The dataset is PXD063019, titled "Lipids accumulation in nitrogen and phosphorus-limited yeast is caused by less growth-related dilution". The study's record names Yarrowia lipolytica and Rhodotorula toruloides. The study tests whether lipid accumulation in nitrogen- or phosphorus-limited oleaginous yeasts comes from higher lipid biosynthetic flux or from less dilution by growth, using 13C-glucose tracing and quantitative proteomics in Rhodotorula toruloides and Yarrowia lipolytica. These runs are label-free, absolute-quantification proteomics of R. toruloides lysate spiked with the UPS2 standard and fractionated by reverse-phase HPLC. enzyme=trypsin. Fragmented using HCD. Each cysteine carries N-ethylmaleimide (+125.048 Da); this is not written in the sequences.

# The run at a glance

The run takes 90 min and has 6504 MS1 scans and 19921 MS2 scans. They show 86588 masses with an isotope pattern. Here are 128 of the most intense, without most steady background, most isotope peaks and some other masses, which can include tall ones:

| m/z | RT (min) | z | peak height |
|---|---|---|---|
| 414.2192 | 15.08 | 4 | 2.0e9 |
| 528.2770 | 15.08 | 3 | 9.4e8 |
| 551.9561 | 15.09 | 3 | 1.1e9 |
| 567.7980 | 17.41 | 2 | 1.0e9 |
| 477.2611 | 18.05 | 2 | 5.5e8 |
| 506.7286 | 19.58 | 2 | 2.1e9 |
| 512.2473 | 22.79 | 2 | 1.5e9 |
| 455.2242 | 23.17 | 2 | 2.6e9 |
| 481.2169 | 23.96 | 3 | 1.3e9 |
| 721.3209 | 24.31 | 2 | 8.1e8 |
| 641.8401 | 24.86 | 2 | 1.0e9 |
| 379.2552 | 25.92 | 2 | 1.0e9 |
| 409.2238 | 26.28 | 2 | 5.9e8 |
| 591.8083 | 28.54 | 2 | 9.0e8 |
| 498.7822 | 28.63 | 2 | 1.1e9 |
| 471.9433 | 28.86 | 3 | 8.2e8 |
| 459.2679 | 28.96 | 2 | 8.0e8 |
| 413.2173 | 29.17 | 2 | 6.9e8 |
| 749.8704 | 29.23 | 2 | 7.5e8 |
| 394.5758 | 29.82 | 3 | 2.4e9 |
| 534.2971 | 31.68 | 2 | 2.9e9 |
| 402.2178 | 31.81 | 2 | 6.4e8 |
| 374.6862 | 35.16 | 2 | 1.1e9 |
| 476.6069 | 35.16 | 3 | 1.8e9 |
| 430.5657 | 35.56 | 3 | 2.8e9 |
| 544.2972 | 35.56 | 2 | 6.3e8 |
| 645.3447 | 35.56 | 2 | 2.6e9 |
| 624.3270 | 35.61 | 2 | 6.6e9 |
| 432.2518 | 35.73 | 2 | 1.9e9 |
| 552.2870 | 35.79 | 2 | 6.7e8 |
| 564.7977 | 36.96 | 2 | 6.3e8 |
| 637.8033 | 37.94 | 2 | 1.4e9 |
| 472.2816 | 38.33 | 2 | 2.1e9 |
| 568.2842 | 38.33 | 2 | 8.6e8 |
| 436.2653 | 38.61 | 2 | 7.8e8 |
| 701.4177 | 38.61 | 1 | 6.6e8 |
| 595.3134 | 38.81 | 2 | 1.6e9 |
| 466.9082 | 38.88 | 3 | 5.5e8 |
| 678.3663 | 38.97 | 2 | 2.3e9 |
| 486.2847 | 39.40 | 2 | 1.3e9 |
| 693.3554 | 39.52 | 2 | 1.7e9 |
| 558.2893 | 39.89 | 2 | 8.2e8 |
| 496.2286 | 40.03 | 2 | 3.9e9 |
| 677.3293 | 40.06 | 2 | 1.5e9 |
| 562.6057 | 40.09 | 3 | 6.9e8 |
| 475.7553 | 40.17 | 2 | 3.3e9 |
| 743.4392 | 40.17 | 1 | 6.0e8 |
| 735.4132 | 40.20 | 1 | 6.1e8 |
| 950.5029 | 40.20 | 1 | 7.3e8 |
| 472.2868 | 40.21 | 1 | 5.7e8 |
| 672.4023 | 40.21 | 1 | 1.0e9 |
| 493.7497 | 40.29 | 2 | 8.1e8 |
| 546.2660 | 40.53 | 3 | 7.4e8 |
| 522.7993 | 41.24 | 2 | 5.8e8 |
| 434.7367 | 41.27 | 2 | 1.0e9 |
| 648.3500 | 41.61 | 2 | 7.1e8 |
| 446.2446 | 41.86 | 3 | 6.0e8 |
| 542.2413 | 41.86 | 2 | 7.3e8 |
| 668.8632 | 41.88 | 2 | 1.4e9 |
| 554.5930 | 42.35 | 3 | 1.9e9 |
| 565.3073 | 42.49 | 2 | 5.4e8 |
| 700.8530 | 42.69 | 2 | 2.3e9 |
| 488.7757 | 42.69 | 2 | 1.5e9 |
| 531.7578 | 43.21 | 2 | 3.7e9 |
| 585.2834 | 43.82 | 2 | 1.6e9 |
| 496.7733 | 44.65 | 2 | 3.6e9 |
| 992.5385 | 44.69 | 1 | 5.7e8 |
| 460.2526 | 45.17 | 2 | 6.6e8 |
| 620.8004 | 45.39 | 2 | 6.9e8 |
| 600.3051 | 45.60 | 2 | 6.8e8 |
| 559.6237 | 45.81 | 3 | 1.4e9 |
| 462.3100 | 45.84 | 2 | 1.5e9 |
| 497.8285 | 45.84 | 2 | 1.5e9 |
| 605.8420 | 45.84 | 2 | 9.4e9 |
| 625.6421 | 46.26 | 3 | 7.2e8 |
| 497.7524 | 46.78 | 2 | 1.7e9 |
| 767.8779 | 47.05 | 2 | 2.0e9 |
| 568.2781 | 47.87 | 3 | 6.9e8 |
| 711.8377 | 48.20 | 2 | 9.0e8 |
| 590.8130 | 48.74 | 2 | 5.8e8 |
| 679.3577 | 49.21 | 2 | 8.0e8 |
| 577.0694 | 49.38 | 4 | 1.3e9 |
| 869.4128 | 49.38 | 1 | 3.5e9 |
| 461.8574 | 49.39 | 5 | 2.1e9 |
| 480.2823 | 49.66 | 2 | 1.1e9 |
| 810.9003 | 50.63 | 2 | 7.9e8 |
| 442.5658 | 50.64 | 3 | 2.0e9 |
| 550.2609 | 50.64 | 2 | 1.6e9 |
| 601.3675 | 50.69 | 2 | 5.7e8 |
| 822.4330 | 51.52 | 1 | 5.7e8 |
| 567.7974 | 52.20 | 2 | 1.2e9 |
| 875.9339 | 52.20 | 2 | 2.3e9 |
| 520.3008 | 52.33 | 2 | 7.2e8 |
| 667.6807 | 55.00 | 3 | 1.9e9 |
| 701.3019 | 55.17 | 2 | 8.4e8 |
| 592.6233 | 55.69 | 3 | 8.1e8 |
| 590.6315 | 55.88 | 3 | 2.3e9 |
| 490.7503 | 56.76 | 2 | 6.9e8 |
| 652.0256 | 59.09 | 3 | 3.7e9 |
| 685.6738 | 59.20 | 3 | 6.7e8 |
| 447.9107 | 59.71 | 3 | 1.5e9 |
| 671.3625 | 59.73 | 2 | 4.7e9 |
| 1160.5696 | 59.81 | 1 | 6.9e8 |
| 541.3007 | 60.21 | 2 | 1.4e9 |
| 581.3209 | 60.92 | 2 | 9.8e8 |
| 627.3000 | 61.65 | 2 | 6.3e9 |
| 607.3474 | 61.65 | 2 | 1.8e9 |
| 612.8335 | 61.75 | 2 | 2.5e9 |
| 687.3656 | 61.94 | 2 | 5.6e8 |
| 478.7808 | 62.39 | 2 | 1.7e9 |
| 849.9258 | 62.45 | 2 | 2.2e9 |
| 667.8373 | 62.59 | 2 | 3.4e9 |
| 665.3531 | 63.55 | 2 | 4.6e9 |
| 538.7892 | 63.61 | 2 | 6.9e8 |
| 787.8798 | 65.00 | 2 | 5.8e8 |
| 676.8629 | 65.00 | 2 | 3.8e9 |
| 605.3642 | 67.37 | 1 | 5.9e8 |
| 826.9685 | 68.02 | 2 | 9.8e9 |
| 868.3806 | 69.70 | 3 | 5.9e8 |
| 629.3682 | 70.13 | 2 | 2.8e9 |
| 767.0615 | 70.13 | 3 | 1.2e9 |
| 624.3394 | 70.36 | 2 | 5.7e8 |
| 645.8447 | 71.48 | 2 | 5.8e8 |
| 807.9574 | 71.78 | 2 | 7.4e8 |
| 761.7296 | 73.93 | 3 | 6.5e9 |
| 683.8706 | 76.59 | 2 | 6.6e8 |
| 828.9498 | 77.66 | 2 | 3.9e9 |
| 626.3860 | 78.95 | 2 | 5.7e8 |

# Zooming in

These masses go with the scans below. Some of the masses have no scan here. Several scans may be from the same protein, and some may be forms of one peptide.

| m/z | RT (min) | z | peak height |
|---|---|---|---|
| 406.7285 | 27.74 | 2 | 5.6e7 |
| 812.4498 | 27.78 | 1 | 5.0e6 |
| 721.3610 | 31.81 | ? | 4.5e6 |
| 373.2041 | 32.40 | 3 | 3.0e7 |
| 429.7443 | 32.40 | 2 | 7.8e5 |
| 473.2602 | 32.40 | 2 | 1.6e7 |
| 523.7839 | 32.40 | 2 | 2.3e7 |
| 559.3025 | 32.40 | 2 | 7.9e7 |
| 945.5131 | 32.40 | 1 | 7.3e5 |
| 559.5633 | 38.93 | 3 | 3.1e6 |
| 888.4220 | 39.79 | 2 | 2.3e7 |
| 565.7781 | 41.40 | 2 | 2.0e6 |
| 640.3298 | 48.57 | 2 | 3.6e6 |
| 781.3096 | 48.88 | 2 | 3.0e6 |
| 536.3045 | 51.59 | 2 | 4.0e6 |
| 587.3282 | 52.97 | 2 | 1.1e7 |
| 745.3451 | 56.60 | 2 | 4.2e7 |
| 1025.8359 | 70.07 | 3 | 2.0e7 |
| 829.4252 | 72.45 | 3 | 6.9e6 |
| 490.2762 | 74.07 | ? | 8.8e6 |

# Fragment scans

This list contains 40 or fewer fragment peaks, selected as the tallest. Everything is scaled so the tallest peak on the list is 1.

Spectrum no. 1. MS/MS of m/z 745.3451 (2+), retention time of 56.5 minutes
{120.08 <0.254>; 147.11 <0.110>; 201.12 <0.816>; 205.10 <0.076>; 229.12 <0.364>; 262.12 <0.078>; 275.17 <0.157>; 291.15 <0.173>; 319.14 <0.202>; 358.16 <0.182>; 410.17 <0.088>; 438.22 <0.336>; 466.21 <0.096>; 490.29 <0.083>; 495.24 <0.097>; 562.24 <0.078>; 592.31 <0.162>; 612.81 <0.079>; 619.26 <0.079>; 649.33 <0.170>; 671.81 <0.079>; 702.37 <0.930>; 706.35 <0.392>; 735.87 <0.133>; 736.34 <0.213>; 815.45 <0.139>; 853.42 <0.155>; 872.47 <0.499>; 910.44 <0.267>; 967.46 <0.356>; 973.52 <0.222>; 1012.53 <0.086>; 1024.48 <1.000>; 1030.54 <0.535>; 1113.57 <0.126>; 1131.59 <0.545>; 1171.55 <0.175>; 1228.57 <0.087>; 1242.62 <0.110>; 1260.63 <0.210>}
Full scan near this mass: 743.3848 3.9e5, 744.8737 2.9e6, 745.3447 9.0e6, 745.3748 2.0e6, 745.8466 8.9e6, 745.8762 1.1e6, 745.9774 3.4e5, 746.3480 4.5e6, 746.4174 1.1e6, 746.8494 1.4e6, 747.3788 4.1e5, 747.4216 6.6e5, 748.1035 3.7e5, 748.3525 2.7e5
Fragment matches:
147.11	y(1) +K
275.17	y(3) +GA
592.31	y(6) +PGY
649.33	y(7) +G
706.35	y(8) +G
853.42	y(9) +F
910.44	y(10) +G
967.46	y(11) +G
1024.48	y(12) +G
1171.55	y(13) +F
1228.57	y(14) +G
671.81	y(16)^2 +GG
205.10	b(2) +FG
262.12	b(3) +G
319.14	b(4) +G
466.21	b(5) +F
201.12	y(2)-17
562.24	b(7)-18
619.26	b(8)-18
291.15	a(4)
438.22	a(5)
736.34	precursor-18^2
120.08	immonium F
Interpretation: FGGGFGGGFGGPGYGAK
Estimated probability: 99%

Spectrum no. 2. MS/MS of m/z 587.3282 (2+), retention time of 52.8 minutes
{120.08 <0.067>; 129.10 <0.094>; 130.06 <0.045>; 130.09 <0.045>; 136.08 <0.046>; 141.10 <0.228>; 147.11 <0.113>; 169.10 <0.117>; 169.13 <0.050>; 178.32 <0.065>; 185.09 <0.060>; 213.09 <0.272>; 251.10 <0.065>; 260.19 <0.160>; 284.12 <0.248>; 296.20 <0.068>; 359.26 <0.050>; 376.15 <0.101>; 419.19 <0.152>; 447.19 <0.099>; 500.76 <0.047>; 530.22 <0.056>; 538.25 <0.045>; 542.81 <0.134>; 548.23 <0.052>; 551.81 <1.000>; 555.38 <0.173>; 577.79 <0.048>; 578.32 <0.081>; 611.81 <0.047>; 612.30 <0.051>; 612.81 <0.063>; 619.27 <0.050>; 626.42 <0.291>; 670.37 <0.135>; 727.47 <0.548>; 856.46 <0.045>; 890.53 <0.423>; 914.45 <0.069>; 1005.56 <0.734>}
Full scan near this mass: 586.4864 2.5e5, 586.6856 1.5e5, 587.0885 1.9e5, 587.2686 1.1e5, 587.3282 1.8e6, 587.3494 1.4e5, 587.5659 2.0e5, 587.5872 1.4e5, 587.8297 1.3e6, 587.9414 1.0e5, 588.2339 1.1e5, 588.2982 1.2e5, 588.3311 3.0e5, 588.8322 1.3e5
Fragment matches:
147.11	y(1) +K
260.19	y(2) +L
359.26	y(3) +V
555.38	y(5) +PV
626.42	y(6) +A
727.47	y(7) +T
890.53	y(8) +Y
1005.56	y(9) +D
551.81	y(10)^2 +P
169.10	b(2) +AP
284.12	b(3) +D
447.19	b(4) +Y
548.23	b(5) +T
619.27	b(6) +A
129.10	y(1)-18
130.09	y(1)-17
542.81	y(10)-18^2
530.22	b(5)-18
141.10	a(2)
419.19	a(4)
578.32	precursor-18^2
185.09	int(PD-28)
213.09	int(PD)
296.20	int(PVV)
376.15	int(PDY)
136.08	immonium Y
Interpretation: APDYTAPVVLK
Estimated probability: 99%

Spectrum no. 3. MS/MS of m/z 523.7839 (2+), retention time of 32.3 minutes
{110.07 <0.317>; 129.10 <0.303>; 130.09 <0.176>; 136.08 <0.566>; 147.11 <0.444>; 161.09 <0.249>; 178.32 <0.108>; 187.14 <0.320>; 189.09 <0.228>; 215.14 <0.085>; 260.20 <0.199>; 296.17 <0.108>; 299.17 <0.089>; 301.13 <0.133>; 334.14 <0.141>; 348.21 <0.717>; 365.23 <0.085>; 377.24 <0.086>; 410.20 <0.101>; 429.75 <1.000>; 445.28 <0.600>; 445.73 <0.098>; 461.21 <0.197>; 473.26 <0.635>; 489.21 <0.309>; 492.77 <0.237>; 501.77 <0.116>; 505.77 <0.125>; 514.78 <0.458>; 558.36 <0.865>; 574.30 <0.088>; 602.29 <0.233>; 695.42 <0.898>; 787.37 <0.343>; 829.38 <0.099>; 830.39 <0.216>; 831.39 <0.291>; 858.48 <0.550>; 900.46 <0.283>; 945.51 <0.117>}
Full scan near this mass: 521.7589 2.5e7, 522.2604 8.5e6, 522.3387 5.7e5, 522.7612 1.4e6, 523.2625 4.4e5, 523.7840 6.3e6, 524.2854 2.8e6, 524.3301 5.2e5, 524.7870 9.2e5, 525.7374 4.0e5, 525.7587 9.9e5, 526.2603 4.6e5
Fragment matches:
147.11	y(1) +K
260.20	y(2) +L
445.28	y(4) +GQ
558.36	y(5) +L
695.42	y(6) +H
348.21	y(6)^2
858.48	y(7) +Y
429.75	y(7)^2
945.51	y(8) +S
473.26	y(8)^2
189.09	b(2) +TS
489.21	b(4) +YH
602.29	b(5) +L
787.37	b(7) +GQ
900.46	b(8) +L
129.10	y(1)-18
130.09	y(1)-17
334.14	b(3)-18
161.09	a(2)
461.21	a(4)
574.30	a(5)
514.78	precursor-18^2
299.17	int(LGQ)
301.13	int(YH)
110.07	immonium H
136.08	immonium Y
Interpretation: TSYHLGQLK
Estimated probability: 99%

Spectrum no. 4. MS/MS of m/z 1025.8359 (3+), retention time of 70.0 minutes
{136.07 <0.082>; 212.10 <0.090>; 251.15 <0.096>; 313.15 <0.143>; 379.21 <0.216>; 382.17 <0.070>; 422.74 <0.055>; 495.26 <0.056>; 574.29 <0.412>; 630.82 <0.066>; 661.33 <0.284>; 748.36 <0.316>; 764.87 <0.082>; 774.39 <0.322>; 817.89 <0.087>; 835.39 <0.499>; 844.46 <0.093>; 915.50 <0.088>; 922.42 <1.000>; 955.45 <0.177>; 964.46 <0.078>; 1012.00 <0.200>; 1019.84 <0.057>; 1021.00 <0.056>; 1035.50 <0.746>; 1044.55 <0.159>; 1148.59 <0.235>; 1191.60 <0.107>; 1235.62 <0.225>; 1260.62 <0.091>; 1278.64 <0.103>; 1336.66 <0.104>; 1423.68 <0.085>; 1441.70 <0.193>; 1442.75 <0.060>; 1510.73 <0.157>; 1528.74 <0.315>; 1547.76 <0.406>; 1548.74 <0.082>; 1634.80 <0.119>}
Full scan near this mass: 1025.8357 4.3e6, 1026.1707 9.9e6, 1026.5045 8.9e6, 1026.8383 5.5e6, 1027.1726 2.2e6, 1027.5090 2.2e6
Fragment matches:
574.29	y(5)
661.33	y(6) +S
748.36	y(7) +S
835.39	y(8) +S
922.42	y(9) +S
1035.50	y(10) +L
1148.59	y(11) +L
1235.62	y(12) +S
1336.66	y(13) +T
1547.76	y(15) +PN
774.39	y(15)^2
1634.80	y(16) +S
817.89	y(16)^2
251.15	b(2) +IH
379.21	b(3) +Q
844.46	b(8)
422.74	b(8)^2
915.50	b(9) +A
1044.55	b(10) +E
1191.60	b(11) +F
1278.64	b(12) +S
1441.70	b(13) +Y
1528.74	b(14) +S
764.87	b(14)^2
964.46	b(18)^2
1021.00	b(19)^2 +L
630.82	b(12)-18^2
1423.68	b(13)-18
1510.73	b(14)-18
955.45	b(18)-18^2
1012.00	b(19)-18^2
1019.84	precursor-18^3
212.10	int(PN)
313.15	int(QPS)
136.07	immonium Y
Interpretation: IHQPSPLAAEFSYSPNTSLLSSSSPQSSR
Estimated probability: 99%

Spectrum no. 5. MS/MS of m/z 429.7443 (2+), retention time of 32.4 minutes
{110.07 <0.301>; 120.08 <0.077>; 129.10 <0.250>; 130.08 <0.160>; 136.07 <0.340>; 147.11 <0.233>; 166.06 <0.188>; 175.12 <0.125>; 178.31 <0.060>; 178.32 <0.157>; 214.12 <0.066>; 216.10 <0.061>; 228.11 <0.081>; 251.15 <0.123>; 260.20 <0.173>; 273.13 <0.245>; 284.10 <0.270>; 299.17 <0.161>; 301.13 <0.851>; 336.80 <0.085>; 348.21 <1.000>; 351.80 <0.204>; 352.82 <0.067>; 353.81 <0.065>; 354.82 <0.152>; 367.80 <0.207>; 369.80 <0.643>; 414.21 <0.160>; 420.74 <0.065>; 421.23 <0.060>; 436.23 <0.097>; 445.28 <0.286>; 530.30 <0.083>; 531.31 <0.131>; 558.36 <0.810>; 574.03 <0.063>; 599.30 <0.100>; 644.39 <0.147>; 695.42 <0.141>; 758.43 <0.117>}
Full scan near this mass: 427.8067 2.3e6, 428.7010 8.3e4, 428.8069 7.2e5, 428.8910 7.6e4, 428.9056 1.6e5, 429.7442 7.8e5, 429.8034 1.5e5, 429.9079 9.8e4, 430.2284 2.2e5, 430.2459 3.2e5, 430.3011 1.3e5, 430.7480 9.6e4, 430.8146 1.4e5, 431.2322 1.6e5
Compared with scan 3, the neutral mass is about 188.08 Da lighter. The two peak together, so the shorter may have broken off the longer in the ion source. Recurring here: scan 3's y(1), y(2), y(4), y(5), y(6) and y(6)^2. Moved by the same mass: that scan's b(4) to 301.13 (b(2) here), b(5) to 414.21 (b(3) here).
Fragment matches:
147.11	y(1) +K
260.20	y(2) +L
445.28	y(4) +GQ
558.36	y(5) +L
695.42	y(6) +H
348.21	y(6)^2
301.13	b(2) +YH
414.21	b(3) +L
129.10	y(1)-18
130.08	y(1)-17
273.13	a(2)
421.23	precursor-17^2
251.15	int(HL)
299.17	int(LGQ)
436.23	int(HLGQ)
110.07	immonium H
136.07	immonium Y
Interpretation: YHLGQLK
Estimated probability: 98%

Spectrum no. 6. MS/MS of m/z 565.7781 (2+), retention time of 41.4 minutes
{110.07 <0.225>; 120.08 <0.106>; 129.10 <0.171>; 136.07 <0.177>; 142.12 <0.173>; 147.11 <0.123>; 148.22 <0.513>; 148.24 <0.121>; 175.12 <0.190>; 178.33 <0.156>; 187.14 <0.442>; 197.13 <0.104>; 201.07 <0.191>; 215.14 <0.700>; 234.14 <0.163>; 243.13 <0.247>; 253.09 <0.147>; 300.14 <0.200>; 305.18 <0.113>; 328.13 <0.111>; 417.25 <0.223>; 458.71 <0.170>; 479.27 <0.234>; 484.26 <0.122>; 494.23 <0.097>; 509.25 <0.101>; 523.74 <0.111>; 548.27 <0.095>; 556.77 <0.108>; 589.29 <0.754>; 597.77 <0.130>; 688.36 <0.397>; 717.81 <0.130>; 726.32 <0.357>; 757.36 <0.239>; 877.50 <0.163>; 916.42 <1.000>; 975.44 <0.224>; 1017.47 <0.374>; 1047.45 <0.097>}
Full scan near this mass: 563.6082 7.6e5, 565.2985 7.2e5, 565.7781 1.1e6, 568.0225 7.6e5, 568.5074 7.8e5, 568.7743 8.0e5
Fragment matches:
147.11	y(1) +K
417.25	y(5)
589.29	y(7) +GD
688.36	y(8) +V
916.42	y(9) +C
458.71	y(9)^2
1017.47	y(10) +T
509.25	y(10)^2
215.14	b(2) +LT
129.10	y(1)-18
197.13	b(2)-18
187.14	a(2)
556.77	precursor-18^2
300.14	int(CV-28)
328.13	int(CV)
Interpretation: LTCVGDGGVGK
Estimated probability: 99%

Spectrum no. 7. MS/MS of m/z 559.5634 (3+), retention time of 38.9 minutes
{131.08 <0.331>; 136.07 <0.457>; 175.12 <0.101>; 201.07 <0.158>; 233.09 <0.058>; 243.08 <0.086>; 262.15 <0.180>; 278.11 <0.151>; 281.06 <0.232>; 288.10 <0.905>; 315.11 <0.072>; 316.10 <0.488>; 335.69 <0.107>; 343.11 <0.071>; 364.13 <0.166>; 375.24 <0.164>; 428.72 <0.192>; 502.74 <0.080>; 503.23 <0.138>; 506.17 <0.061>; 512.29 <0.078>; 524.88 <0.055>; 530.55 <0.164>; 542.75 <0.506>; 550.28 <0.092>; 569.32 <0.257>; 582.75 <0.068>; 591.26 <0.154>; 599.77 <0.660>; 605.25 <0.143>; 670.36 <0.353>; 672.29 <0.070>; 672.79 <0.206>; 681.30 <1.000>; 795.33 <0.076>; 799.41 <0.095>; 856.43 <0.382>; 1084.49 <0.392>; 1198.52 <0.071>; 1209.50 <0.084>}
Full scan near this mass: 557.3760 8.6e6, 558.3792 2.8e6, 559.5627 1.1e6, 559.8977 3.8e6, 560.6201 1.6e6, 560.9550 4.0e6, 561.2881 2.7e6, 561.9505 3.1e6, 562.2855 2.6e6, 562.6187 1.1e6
Fragment matches:
175.12	y(1) +R
262.15	y(2) +S
375.24	y(3) +I
512.29	y(4) +H
569.32	y(5) +G
670.36	y(6) +T
335.69	y(6)^2
799.41	y(7) +E
856.43	y(8) +G
428.72	y(8)^2
1084.49	y(9) +C
542.75	y(9)^2
1198.52	y(10) +N
599.77	y(10)^2
681.30	y(11)^2 +Y
795.33	y(12)^2 +C
530.55	y(12)^3
316.10	b(2) +SC
591.26	y(10)-17^2
672.29	y(11)-18^2
672.79	y(11)-17^2
288.10	a(2)
278.11	int(YN)
315.11	int(NC-28)
343.11	int(NC)
506.17	int(CYN)
136.07	immonium Y
Interpretation: SCYNCGETGHISR
Estimated probability: 99%

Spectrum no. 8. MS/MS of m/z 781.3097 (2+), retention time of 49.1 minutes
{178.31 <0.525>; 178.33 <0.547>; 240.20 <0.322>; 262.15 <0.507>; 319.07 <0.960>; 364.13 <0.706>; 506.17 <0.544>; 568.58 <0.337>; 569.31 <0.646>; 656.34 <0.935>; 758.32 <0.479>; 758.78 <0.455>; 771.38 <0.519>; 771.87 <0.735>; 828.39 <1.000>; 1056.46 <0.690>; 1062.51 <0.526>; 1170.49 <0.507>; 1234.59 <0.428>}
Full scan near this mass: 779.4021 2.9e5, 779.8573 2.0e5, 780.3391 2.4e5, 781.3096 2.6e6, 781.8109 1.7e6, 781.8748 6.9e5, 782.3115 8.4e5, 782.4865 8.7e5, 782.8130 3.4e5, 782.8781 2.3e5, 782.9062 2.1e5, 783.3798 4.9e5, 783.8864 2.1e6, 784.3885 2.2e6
Fragment matches:
262.15	y(2) +SR
569.31	y(5) +GHI
656.34	y(6) +S
771.38	y(7) +D
828.39	y(8) +G
1056.46	y(9) +C
1170.49	y(10) +N
506.17	b(3) +CYN
364.13	a(2)
Interpretation: CYNCGDSGHISR
Estimated probability: 99%

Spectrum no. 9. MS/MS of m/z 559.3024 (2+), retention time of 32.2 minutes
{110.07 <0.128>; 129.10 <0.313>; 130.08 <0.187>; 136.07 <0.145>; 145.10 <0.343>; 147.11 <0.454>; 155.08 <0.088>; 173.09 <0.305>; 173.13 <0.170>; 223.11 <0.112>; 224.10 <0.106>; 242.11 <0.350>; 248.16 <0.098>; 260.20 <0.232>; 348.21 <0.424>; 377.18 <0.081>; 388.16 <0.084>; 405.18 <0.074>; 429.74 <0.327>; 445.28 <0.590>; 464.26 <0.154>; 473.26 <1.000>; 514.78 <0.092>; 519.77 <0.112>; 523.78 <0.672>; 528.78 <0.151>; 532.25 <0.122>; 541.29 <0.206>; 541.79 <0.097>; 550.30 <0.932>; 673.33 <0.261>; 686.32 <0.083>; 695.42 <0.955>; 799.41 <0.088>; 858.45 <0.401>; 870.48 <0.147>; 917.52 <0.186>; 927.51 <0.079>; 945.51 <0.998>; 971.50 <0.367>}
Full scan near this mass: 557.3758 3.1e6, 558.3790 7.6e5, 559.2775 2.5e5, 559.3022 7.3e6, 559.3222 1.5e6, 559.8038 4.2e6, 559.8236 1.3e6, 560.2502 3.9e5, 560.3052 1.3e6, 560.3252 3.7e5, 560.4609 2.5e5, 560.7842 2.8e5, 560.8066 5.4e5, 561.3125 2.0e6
Compared with scan 3, this peptide measures about 71.04 Da heavier. The two peak together, so the shorter may have broken off the longer in the ion source. Shared peaks include that scan's y(1), y(2), y(4), y(6), y(6)^2, y(7)^2, y(8) and y(8)^2. Shifted by that mass: that scan's b(5) to 673.33 (b(6) here).
Fragment matches:
147.11	y(1) +K
260.20	y(2) +L
445.28	y(4) +GQ
695.42	y(6) +HL
348.21	y(6)^2
429.74	y(7)^2 +Y
945.51	y(8) +S
473.26	y(8)^2
523.78	y(9)^2 +T
173.09	b(2) +AT
673.33	b(6)
129.10	y(1)-18
130.08	y(1)-17
927.51	y(8)-18
464.26	y(8)-18^2
514.78	y(9)-18^2
155.08	b(2)-18
242.11	b(3)-18
405.18	b(4)-18
145.10	a(2)
550.30	precursor-18^2
388.16	int(SYH)
110.07	immonium H
136.07	immonium Y
Interpretation: ATSYHLGQLK
Estimated probability: 99%

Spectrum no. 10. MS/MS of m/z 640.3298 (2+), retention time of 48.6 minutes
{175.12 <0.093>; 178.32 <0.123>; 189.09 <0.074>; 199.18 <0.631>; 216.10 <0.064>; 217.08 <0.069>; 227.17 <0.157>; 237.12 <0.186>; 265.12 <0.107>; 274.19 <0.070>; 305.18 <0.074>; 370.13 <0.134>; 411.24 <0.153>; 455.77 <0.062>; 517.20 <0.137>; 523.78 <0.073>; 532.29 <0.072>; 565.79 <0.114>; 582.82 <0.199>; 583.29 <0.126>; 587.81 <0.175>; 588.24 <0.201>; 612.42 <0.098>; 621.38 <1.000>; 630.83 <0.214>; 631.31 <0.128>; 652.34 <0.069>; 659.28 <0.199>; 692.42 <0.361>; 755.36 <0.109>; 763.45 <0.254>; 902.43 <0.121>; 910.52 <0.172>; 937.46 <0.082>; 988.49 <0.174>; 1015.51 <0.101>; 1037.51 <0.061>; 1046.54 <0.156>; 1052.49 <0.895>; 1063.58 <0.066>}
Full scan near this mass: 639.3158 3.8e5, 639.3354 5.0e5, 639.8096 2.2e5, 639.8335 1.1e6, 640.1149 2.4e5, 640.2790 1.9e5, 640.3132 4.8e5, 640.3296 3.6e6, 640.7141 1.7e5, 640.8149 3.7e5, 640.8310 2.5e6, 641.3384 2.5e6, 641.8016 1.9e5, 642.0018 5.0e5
Fragment matches:
175.12	y(1) +R
274.19	y(2) +V
411.24	y(3) +H
621.38	y(5) +PI
692.42	y(6) +A
763.45	y(7) +A
910.52	y(8) +F
455.77	y(8)^2
1063.58	y(9) +H(ox)
532.29	y(9)^2
582.82	y(10)^2 +T
217.08	b(2) +DT
370.13	b(3) +H(ox)
517.20	b(4) +F
588.24	b(5) +A
659.28	b(6) +A
1046.54	y(9)-17
523.78	y(9)-17^2
189.09	a(2)
Interpretation: DTH(ox)FAAPIHVR
Estimated probability: 90%

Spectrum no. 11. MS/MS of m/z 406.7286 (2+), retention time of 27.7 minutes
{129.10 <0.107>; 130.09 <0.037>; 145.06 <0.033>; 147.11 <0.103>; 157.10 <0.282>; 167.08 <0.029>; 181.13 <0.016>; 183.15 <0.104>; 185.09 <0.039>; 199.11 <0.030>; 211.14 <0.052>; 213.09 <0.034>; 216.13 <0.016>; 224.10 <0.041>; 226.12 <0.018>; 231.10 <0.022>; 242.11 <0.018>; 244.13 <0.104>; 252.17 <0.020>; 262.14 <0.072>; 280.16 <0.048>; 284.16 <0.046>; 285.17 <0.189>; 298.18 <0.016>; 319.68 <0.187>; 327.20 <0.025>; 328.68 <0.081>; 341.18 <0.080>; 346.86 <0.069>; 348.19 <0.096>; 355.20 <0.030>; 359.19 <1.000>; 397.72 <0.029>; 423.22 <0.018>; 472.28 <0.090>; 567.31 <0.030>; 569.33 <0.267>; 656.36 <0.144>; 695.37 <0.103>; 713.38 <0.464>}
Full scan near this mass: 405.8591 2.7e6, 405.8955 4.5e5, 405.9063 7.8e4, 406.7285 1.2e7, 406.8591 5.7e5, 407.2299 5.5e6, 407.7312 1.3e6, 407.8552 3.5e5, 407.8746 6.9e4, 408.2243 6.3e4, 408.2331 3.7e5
Fragment matches:
147.11	y(1) +K
262.14	y(2) +D
359.19	y(3) +P
472.28	y(4) +I
569.33	y(5) +P
285.17	y(5)^2
656.36	y(6) +S
328.68	y(6)^2
713.38	y(7) +G
157.10	b(2) +VG
244.13	b(3) +S
341.18	b(4) +P
130.09	y(1)-17
319.68	y(6)-18^2
695.37	y(7)-18
348.19	y(7)-18^2
226.12	b(3)-18
129.10	a(2)
216.13	a(3)
397.72	precursor-18^2
145.06	int(GS)
167.08	int(SP-18)
183.15	int(PI-28)
185.09	int(SP)
211.14	int(PI)
213.09	int(PD)
224.10	int(GSP-18)
242.11	int(GSP)
280.16	int(SPI-18)
298.18	int(SPI)
355.20	int(GSPI)
423.22	int(PIPD)
Interpretation: VGSPIPDK
Estimated probability: 99%

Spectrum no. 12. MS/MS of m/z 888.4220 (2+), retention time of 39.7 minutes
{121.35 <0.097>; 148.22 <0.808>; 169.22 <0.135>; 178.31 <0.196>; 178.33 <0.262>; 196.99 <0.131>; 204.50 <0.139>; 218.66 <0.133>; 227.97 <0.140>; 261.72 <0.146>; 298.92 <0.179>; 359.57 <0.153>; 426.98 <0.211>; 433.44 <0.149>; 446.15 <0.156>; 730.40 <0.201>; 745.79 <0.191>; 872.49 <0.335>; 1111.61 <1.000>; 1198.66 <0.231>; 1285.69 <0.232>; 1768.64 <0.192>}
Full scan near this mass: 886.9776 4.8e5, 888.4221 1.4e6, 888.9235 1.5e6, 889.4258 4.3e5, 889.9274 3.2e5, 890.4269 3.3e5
Fragment matches:
872.49	y(10)
1111.61	y(13) +PAA
1198.66	y(14) +S
1285.69	y(15) +S
Interpretation: SDSNSSSPAAAAVVN(deam)GAAAK
Estimated probability: 75%

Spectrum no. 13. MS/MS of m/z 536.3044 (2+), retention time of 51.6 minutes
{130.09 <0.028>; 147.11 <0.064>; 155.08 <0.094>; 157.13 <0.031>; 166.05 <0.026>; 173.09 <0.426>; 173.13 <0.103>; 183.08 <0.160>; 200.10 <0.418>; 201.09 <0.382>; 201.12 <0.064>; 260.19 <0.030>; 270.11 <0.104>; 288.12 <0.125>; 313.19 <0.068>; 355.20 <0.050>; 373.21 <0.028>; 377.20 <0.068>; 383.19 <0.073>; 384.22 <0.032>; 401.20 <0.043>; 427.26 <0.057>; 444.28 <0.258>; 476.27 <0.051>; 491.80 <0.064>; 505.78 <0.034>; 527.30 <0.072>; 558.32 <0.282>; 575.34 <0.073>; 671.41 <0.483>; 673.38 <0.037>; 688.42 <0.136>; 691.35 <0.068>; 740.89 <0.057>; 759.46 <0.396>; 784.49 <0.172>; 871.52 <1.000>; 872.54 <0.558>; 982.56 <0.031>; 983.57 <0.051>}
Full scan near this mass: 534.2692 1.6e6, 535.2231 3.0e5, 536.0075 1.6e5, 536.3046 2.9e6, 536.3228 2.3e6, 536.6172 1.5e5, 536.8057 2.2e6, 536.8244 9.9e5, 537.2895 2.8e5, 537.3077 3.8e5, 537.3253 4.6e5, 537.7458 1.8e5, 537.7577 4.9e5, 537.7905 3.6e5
Fragment matches:
147.11	y(1) +K
260.19	y(2) +L
444.28	y(4) +PS
558.32	y(5) +N
671.41	y(6) +L
784.49	y(7) +L
871.52	y(8) +S
201.09	b(2) +AE
288.12	b(3) +S
401.20	b(4) +L
130.09	y(1)-17
982.56	y(9)-18
183.08	b(2)-18
270.11	b(3)-18
383.19	b(4)-18
173.09	a(2)
373.21	a(4)
527.30	precursor-18^2
173.13	int(SL-28)
201.12	int(SL)
Interpretation: AESLLNPSLK
Estimated probability: 99%

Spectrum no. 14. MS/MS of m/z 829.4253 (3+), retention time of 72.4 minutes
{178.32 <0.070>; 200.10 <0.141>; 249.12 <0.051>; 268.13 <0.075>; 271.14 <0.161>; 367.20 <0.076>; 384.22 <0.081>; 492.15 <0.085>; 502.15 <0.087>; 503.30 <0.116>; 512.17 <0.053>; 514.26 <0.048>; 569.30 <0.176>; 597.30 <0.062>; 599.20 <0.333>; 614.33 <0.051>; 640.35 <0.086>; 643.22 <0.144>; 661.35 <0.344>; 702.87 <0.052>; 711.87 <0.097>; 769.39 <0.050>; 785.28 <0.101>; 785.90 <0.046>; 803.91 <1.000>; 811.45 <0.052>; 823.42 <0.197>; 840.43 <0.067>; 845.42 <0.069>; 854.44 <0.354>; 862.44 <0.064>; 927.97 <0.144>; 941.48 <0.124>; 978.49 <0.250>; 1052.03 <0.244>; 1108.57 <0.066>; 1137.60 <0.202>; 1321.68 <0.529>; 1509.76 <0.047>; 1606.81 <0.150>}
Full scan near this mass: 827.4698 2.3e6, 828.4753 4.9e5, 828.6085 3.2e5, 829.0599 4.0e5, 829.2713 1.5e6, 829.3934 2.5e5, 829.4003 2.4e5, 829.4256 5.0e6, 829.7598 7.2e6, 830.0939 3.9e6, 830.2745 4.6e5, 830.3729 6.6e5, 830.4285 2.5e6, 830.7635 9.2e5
Fragment matches:
503.30	y(5)
640.35	y(6) +H
769.39	y(7) +E
840.43	y(8) +A
941.48	y(9) +T
1137.60	y(11) +PV
569.30	y(11)^2
1321.68	y(13) +PS
661.35	y(13)^2
711.87	y(14)^2 +T
1509.76	y(15) +S
1606.81	y(16) +P
803.91	y(16)^2
854.44	y(17)^2 +T
927.97	y(18)^2 +F
978.49	y(19)^2 +T
1052.03	y(20)^2 +F
1108.57	y(21)^2 +L
200.10	b(2) +QA
271.14	b(3) +A
384.22	b(4) +L
702.87	y(14)-18^2
845.42	y(17)-18^2
367.20	b(4)-17
514.26	b(5)-17
614.33	b(6)-18
862.44	b(8)-18
823.42	precursor-18^3
249.12	int(FT)
Interpretation: QAALFTFTPSTPSPVTAEHGLSAR
Estimated probability: 99%

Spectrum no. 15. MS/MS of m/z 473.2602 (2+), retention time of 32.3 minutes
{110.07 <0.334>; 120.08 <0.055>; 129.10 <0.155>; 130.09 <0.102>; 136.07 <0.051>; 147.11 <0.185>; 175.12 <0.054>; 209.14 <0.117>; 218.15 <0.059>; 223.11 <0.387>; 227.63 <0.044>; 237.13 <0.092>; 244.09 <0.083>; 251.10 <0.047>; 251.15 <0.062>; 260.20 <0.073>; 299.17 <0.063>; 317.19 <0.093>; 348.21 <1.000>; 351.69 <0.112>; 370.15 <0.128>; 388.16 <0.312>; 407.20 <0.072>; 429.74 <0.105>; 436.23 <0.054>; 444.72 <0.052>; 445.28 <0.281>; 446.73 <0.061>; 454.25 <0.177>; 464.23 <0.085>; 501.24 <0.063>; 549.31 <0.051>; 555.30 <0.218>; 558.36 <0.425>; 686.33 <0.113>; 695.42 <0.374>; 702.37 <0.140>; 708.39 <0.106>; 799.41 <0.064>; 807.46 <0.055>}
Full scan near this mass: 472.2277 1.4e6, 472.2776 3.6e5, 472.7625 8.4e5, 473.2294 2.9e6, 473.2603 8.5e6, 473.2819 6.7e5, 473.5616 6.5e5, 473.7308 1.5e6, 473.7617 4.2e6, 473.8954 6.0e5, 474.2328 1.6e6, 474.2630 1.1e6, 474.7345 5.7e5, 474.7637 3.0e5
Against scan 5, this peptide measures about 87.03 Da heavier. The two peak together, so the shorter may have broken off the longer in the ion source. The peaks in common include that scan's y(1), y(2), y(4), y(5), y(6) and y(6)^2. Shifted by that mass: that scan's b(2) to 388.16 (b(3) here), b(3) to 501.24 (b(4) here).
Fragment matches:
147.11	y(1) +K
260.20	y(2) +L
445.28	y(4) +GQ
558.36	y(5) +L
695.42	y(6) +H
348.21	y(6)^2
429.74	y(7)^2 +Y
251.10	b(2) +SY
388.16	b(3) +H
501.24	b(4) +L
686.33	b(6) +GQ
799.41	b(7) +L
129.10	y(1)-18
130.09	y(1)-17
370.15	b(3)-18
223.11	a(2)
251.15	int(HL)
299.17	int(LGQ)
436.23	int(HLGQ)
110.07	immonium H
136.07	immonium Y
Interpretation: SYHLGQLK
Estimated probability: 99%

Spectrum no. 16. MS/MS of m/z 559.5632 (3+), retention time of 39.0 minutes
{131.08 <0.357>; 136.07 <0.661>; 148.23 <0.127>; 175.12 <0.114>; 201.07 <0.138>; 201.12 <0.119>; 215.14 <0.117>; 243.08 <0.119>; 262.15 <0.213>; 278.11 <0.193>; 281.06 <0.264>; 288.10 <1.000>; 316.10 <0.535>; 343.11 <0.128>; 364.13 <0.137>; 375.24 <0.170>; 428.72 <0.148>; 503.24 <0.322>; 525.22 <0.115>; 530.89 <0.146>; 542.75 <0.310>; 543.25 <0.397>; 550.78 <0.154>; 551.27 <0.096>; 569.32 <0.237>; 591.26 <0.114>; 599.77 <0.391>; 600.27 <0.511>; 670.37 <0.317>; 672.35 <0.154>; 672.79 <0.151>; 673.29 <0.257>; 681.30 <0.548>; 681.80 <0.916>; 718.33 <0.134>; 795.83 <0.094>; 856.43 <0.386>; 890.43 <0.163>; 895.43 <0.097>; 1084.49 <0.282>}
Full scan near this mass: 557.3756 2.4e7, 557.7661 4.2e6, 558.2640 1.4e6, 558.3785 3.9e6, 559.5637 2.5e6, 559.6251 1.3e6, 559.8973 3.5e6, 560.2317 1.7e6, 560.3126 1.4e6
The same precursor as scan 7 and at about the same time. Shared peaks include that scan's y(5), y(6), y(8), y(8)^2, y(9), y(9)^2, y(10)^2 and y(11)^2.
Fragment matches:
175.12	y(1) +R
262.15	y(2) +S
375.24	y(3) +I
569.32	y(5) +GH
670.37	y(6) +T
856.43	y(8) +GE
428.72	y(8)^2
1084.49	y(9) +C
542.75	y(9)^2
599.77	y(10)^2 +N
681.30	y(11)^2 +Y
316.10	b(2) +SC
591.26	y(10)-17^2
672.79	y(11)-17^2
288.10	a(2)
201.12	int(IS)
278.11	int(YN)
343.11	int(NC)
136.07	immonium Y
543.25	y(9)^2 M+1
600.27	y(10)^2 M+1
Interpretation: SCYNCGETGHISR
Estimated probability: 99%

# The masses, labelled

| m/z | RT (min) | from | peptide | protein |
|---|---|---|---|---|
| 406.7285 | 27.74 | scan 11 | VGSPIPDK | GTP cyclohydrolase 1 (A0A061AUS6) |
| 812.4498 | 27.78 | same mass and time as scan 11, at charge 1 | VGSPIPDK | GTP cyclohydrolase 1 (A0A061AUS6) |
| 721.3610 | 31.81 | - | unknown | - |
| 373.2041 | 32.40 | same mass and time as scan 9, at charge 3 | ATSYHLGQLK | Cytoplasm protein (A0A2S9ZVS0) |
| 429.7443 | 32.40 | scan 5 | YHLGQLK | Cytoplasm protein (A0A2S9ZVS0) |
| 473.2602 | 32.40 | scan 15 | SYHLGQLK | Cytoplasm protein (A0A2S9ZVS0) |
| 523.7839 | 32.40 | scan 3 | TSYHLGQLK | Cytoplasm protein (A0A2S9ZVS0) |
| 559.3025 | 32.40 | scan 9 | ATSYHLGQLK | Cytoplasm protein (A0A2S9ZVS0) |
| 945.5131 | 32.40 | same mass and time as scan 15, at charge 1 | SYHLGQLK | Cytoplasm protein (A0A2S9ZVS0) |
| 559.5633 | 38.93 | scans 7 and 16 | SCYNCGETGHISR | RHTO0S02e14202g1_1 (A0A061AIK3) |
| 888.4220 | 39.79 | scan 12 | SDSNSSSPAAAAVVN(deam)GAAAK (uncertain) | NADPH--cytochrome P450 reductase (A0A0K3CB87), if the peptide is right |
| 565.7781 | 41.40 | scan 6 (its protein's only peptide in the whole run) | LTCVGDGGVGK | RHTO0S07e02080g1_1 (A0A061AYK2) (rests on one peptide) |
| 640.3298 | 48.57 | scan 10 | DTH(ox)FAAPIHVR | NADPH--cytochrome P450 reductase (A0A0K3CB87) |
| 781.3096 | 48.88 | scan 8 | CYNCGDSGHISR | RHTO0S02e14202g1_1 (A0A061AIK3) |
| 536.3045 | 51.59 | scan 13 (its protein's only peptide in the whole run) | AESLLNPSLK | BY PROTMAP: gi|342321075|gb|EGU13013.1| Proteophosphoglycan 5 [Rhodotorula glutinis ATCC 204091] (A0A0K3CBS0) (rests on one peptide) |
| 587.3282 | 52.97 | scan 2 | APDYTAPVVLK | Cytoplasm protein (A0A2S9ZVS0) |
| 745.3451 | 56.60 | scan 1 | FGGGFGGGFGGPGYGAK | RHTO0S02e14202g1_1 (A0A061AIK3) |
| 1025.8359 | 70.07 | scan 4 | IHQPSPLAAEFSYSPNTSLLSSSSPQSSR | GTP cyclohydrolase 1 (A0A061AUS6) |
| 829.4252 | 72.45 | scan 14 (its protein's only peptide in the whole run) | QAALFTFTPSTPSPVTAEHGLSAR | Proteophosphoglycan 5 (A0A2T0A5K0) (rests on one peptide) |
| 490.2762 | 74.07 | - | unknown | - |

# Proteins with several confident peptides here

- Scans 1, 7, 8 and 16: 3 peptides of RHTO0S02e14202g1_1 (RHTO0S_02e14202g, A0A061AIK3). These scans cover residues 46-57, 109-125 and 167-179 of its 191 residues.
- Scans 2, 3, 5, 9 and 15: 5 peptides of Cytoplasm protein (AAT19DRAFT_11861, A0A2S9ZVS0). These scans cover residues 25-34 and 305-315 of its 371 residues.
- Scans 4 and 11: 2 peptides of GTP cyclohydrolase 1 (RHTO0S_05e09054g, A0A061AUS6). These scans cover residues 14-42 and 104-111 of its 321 residues.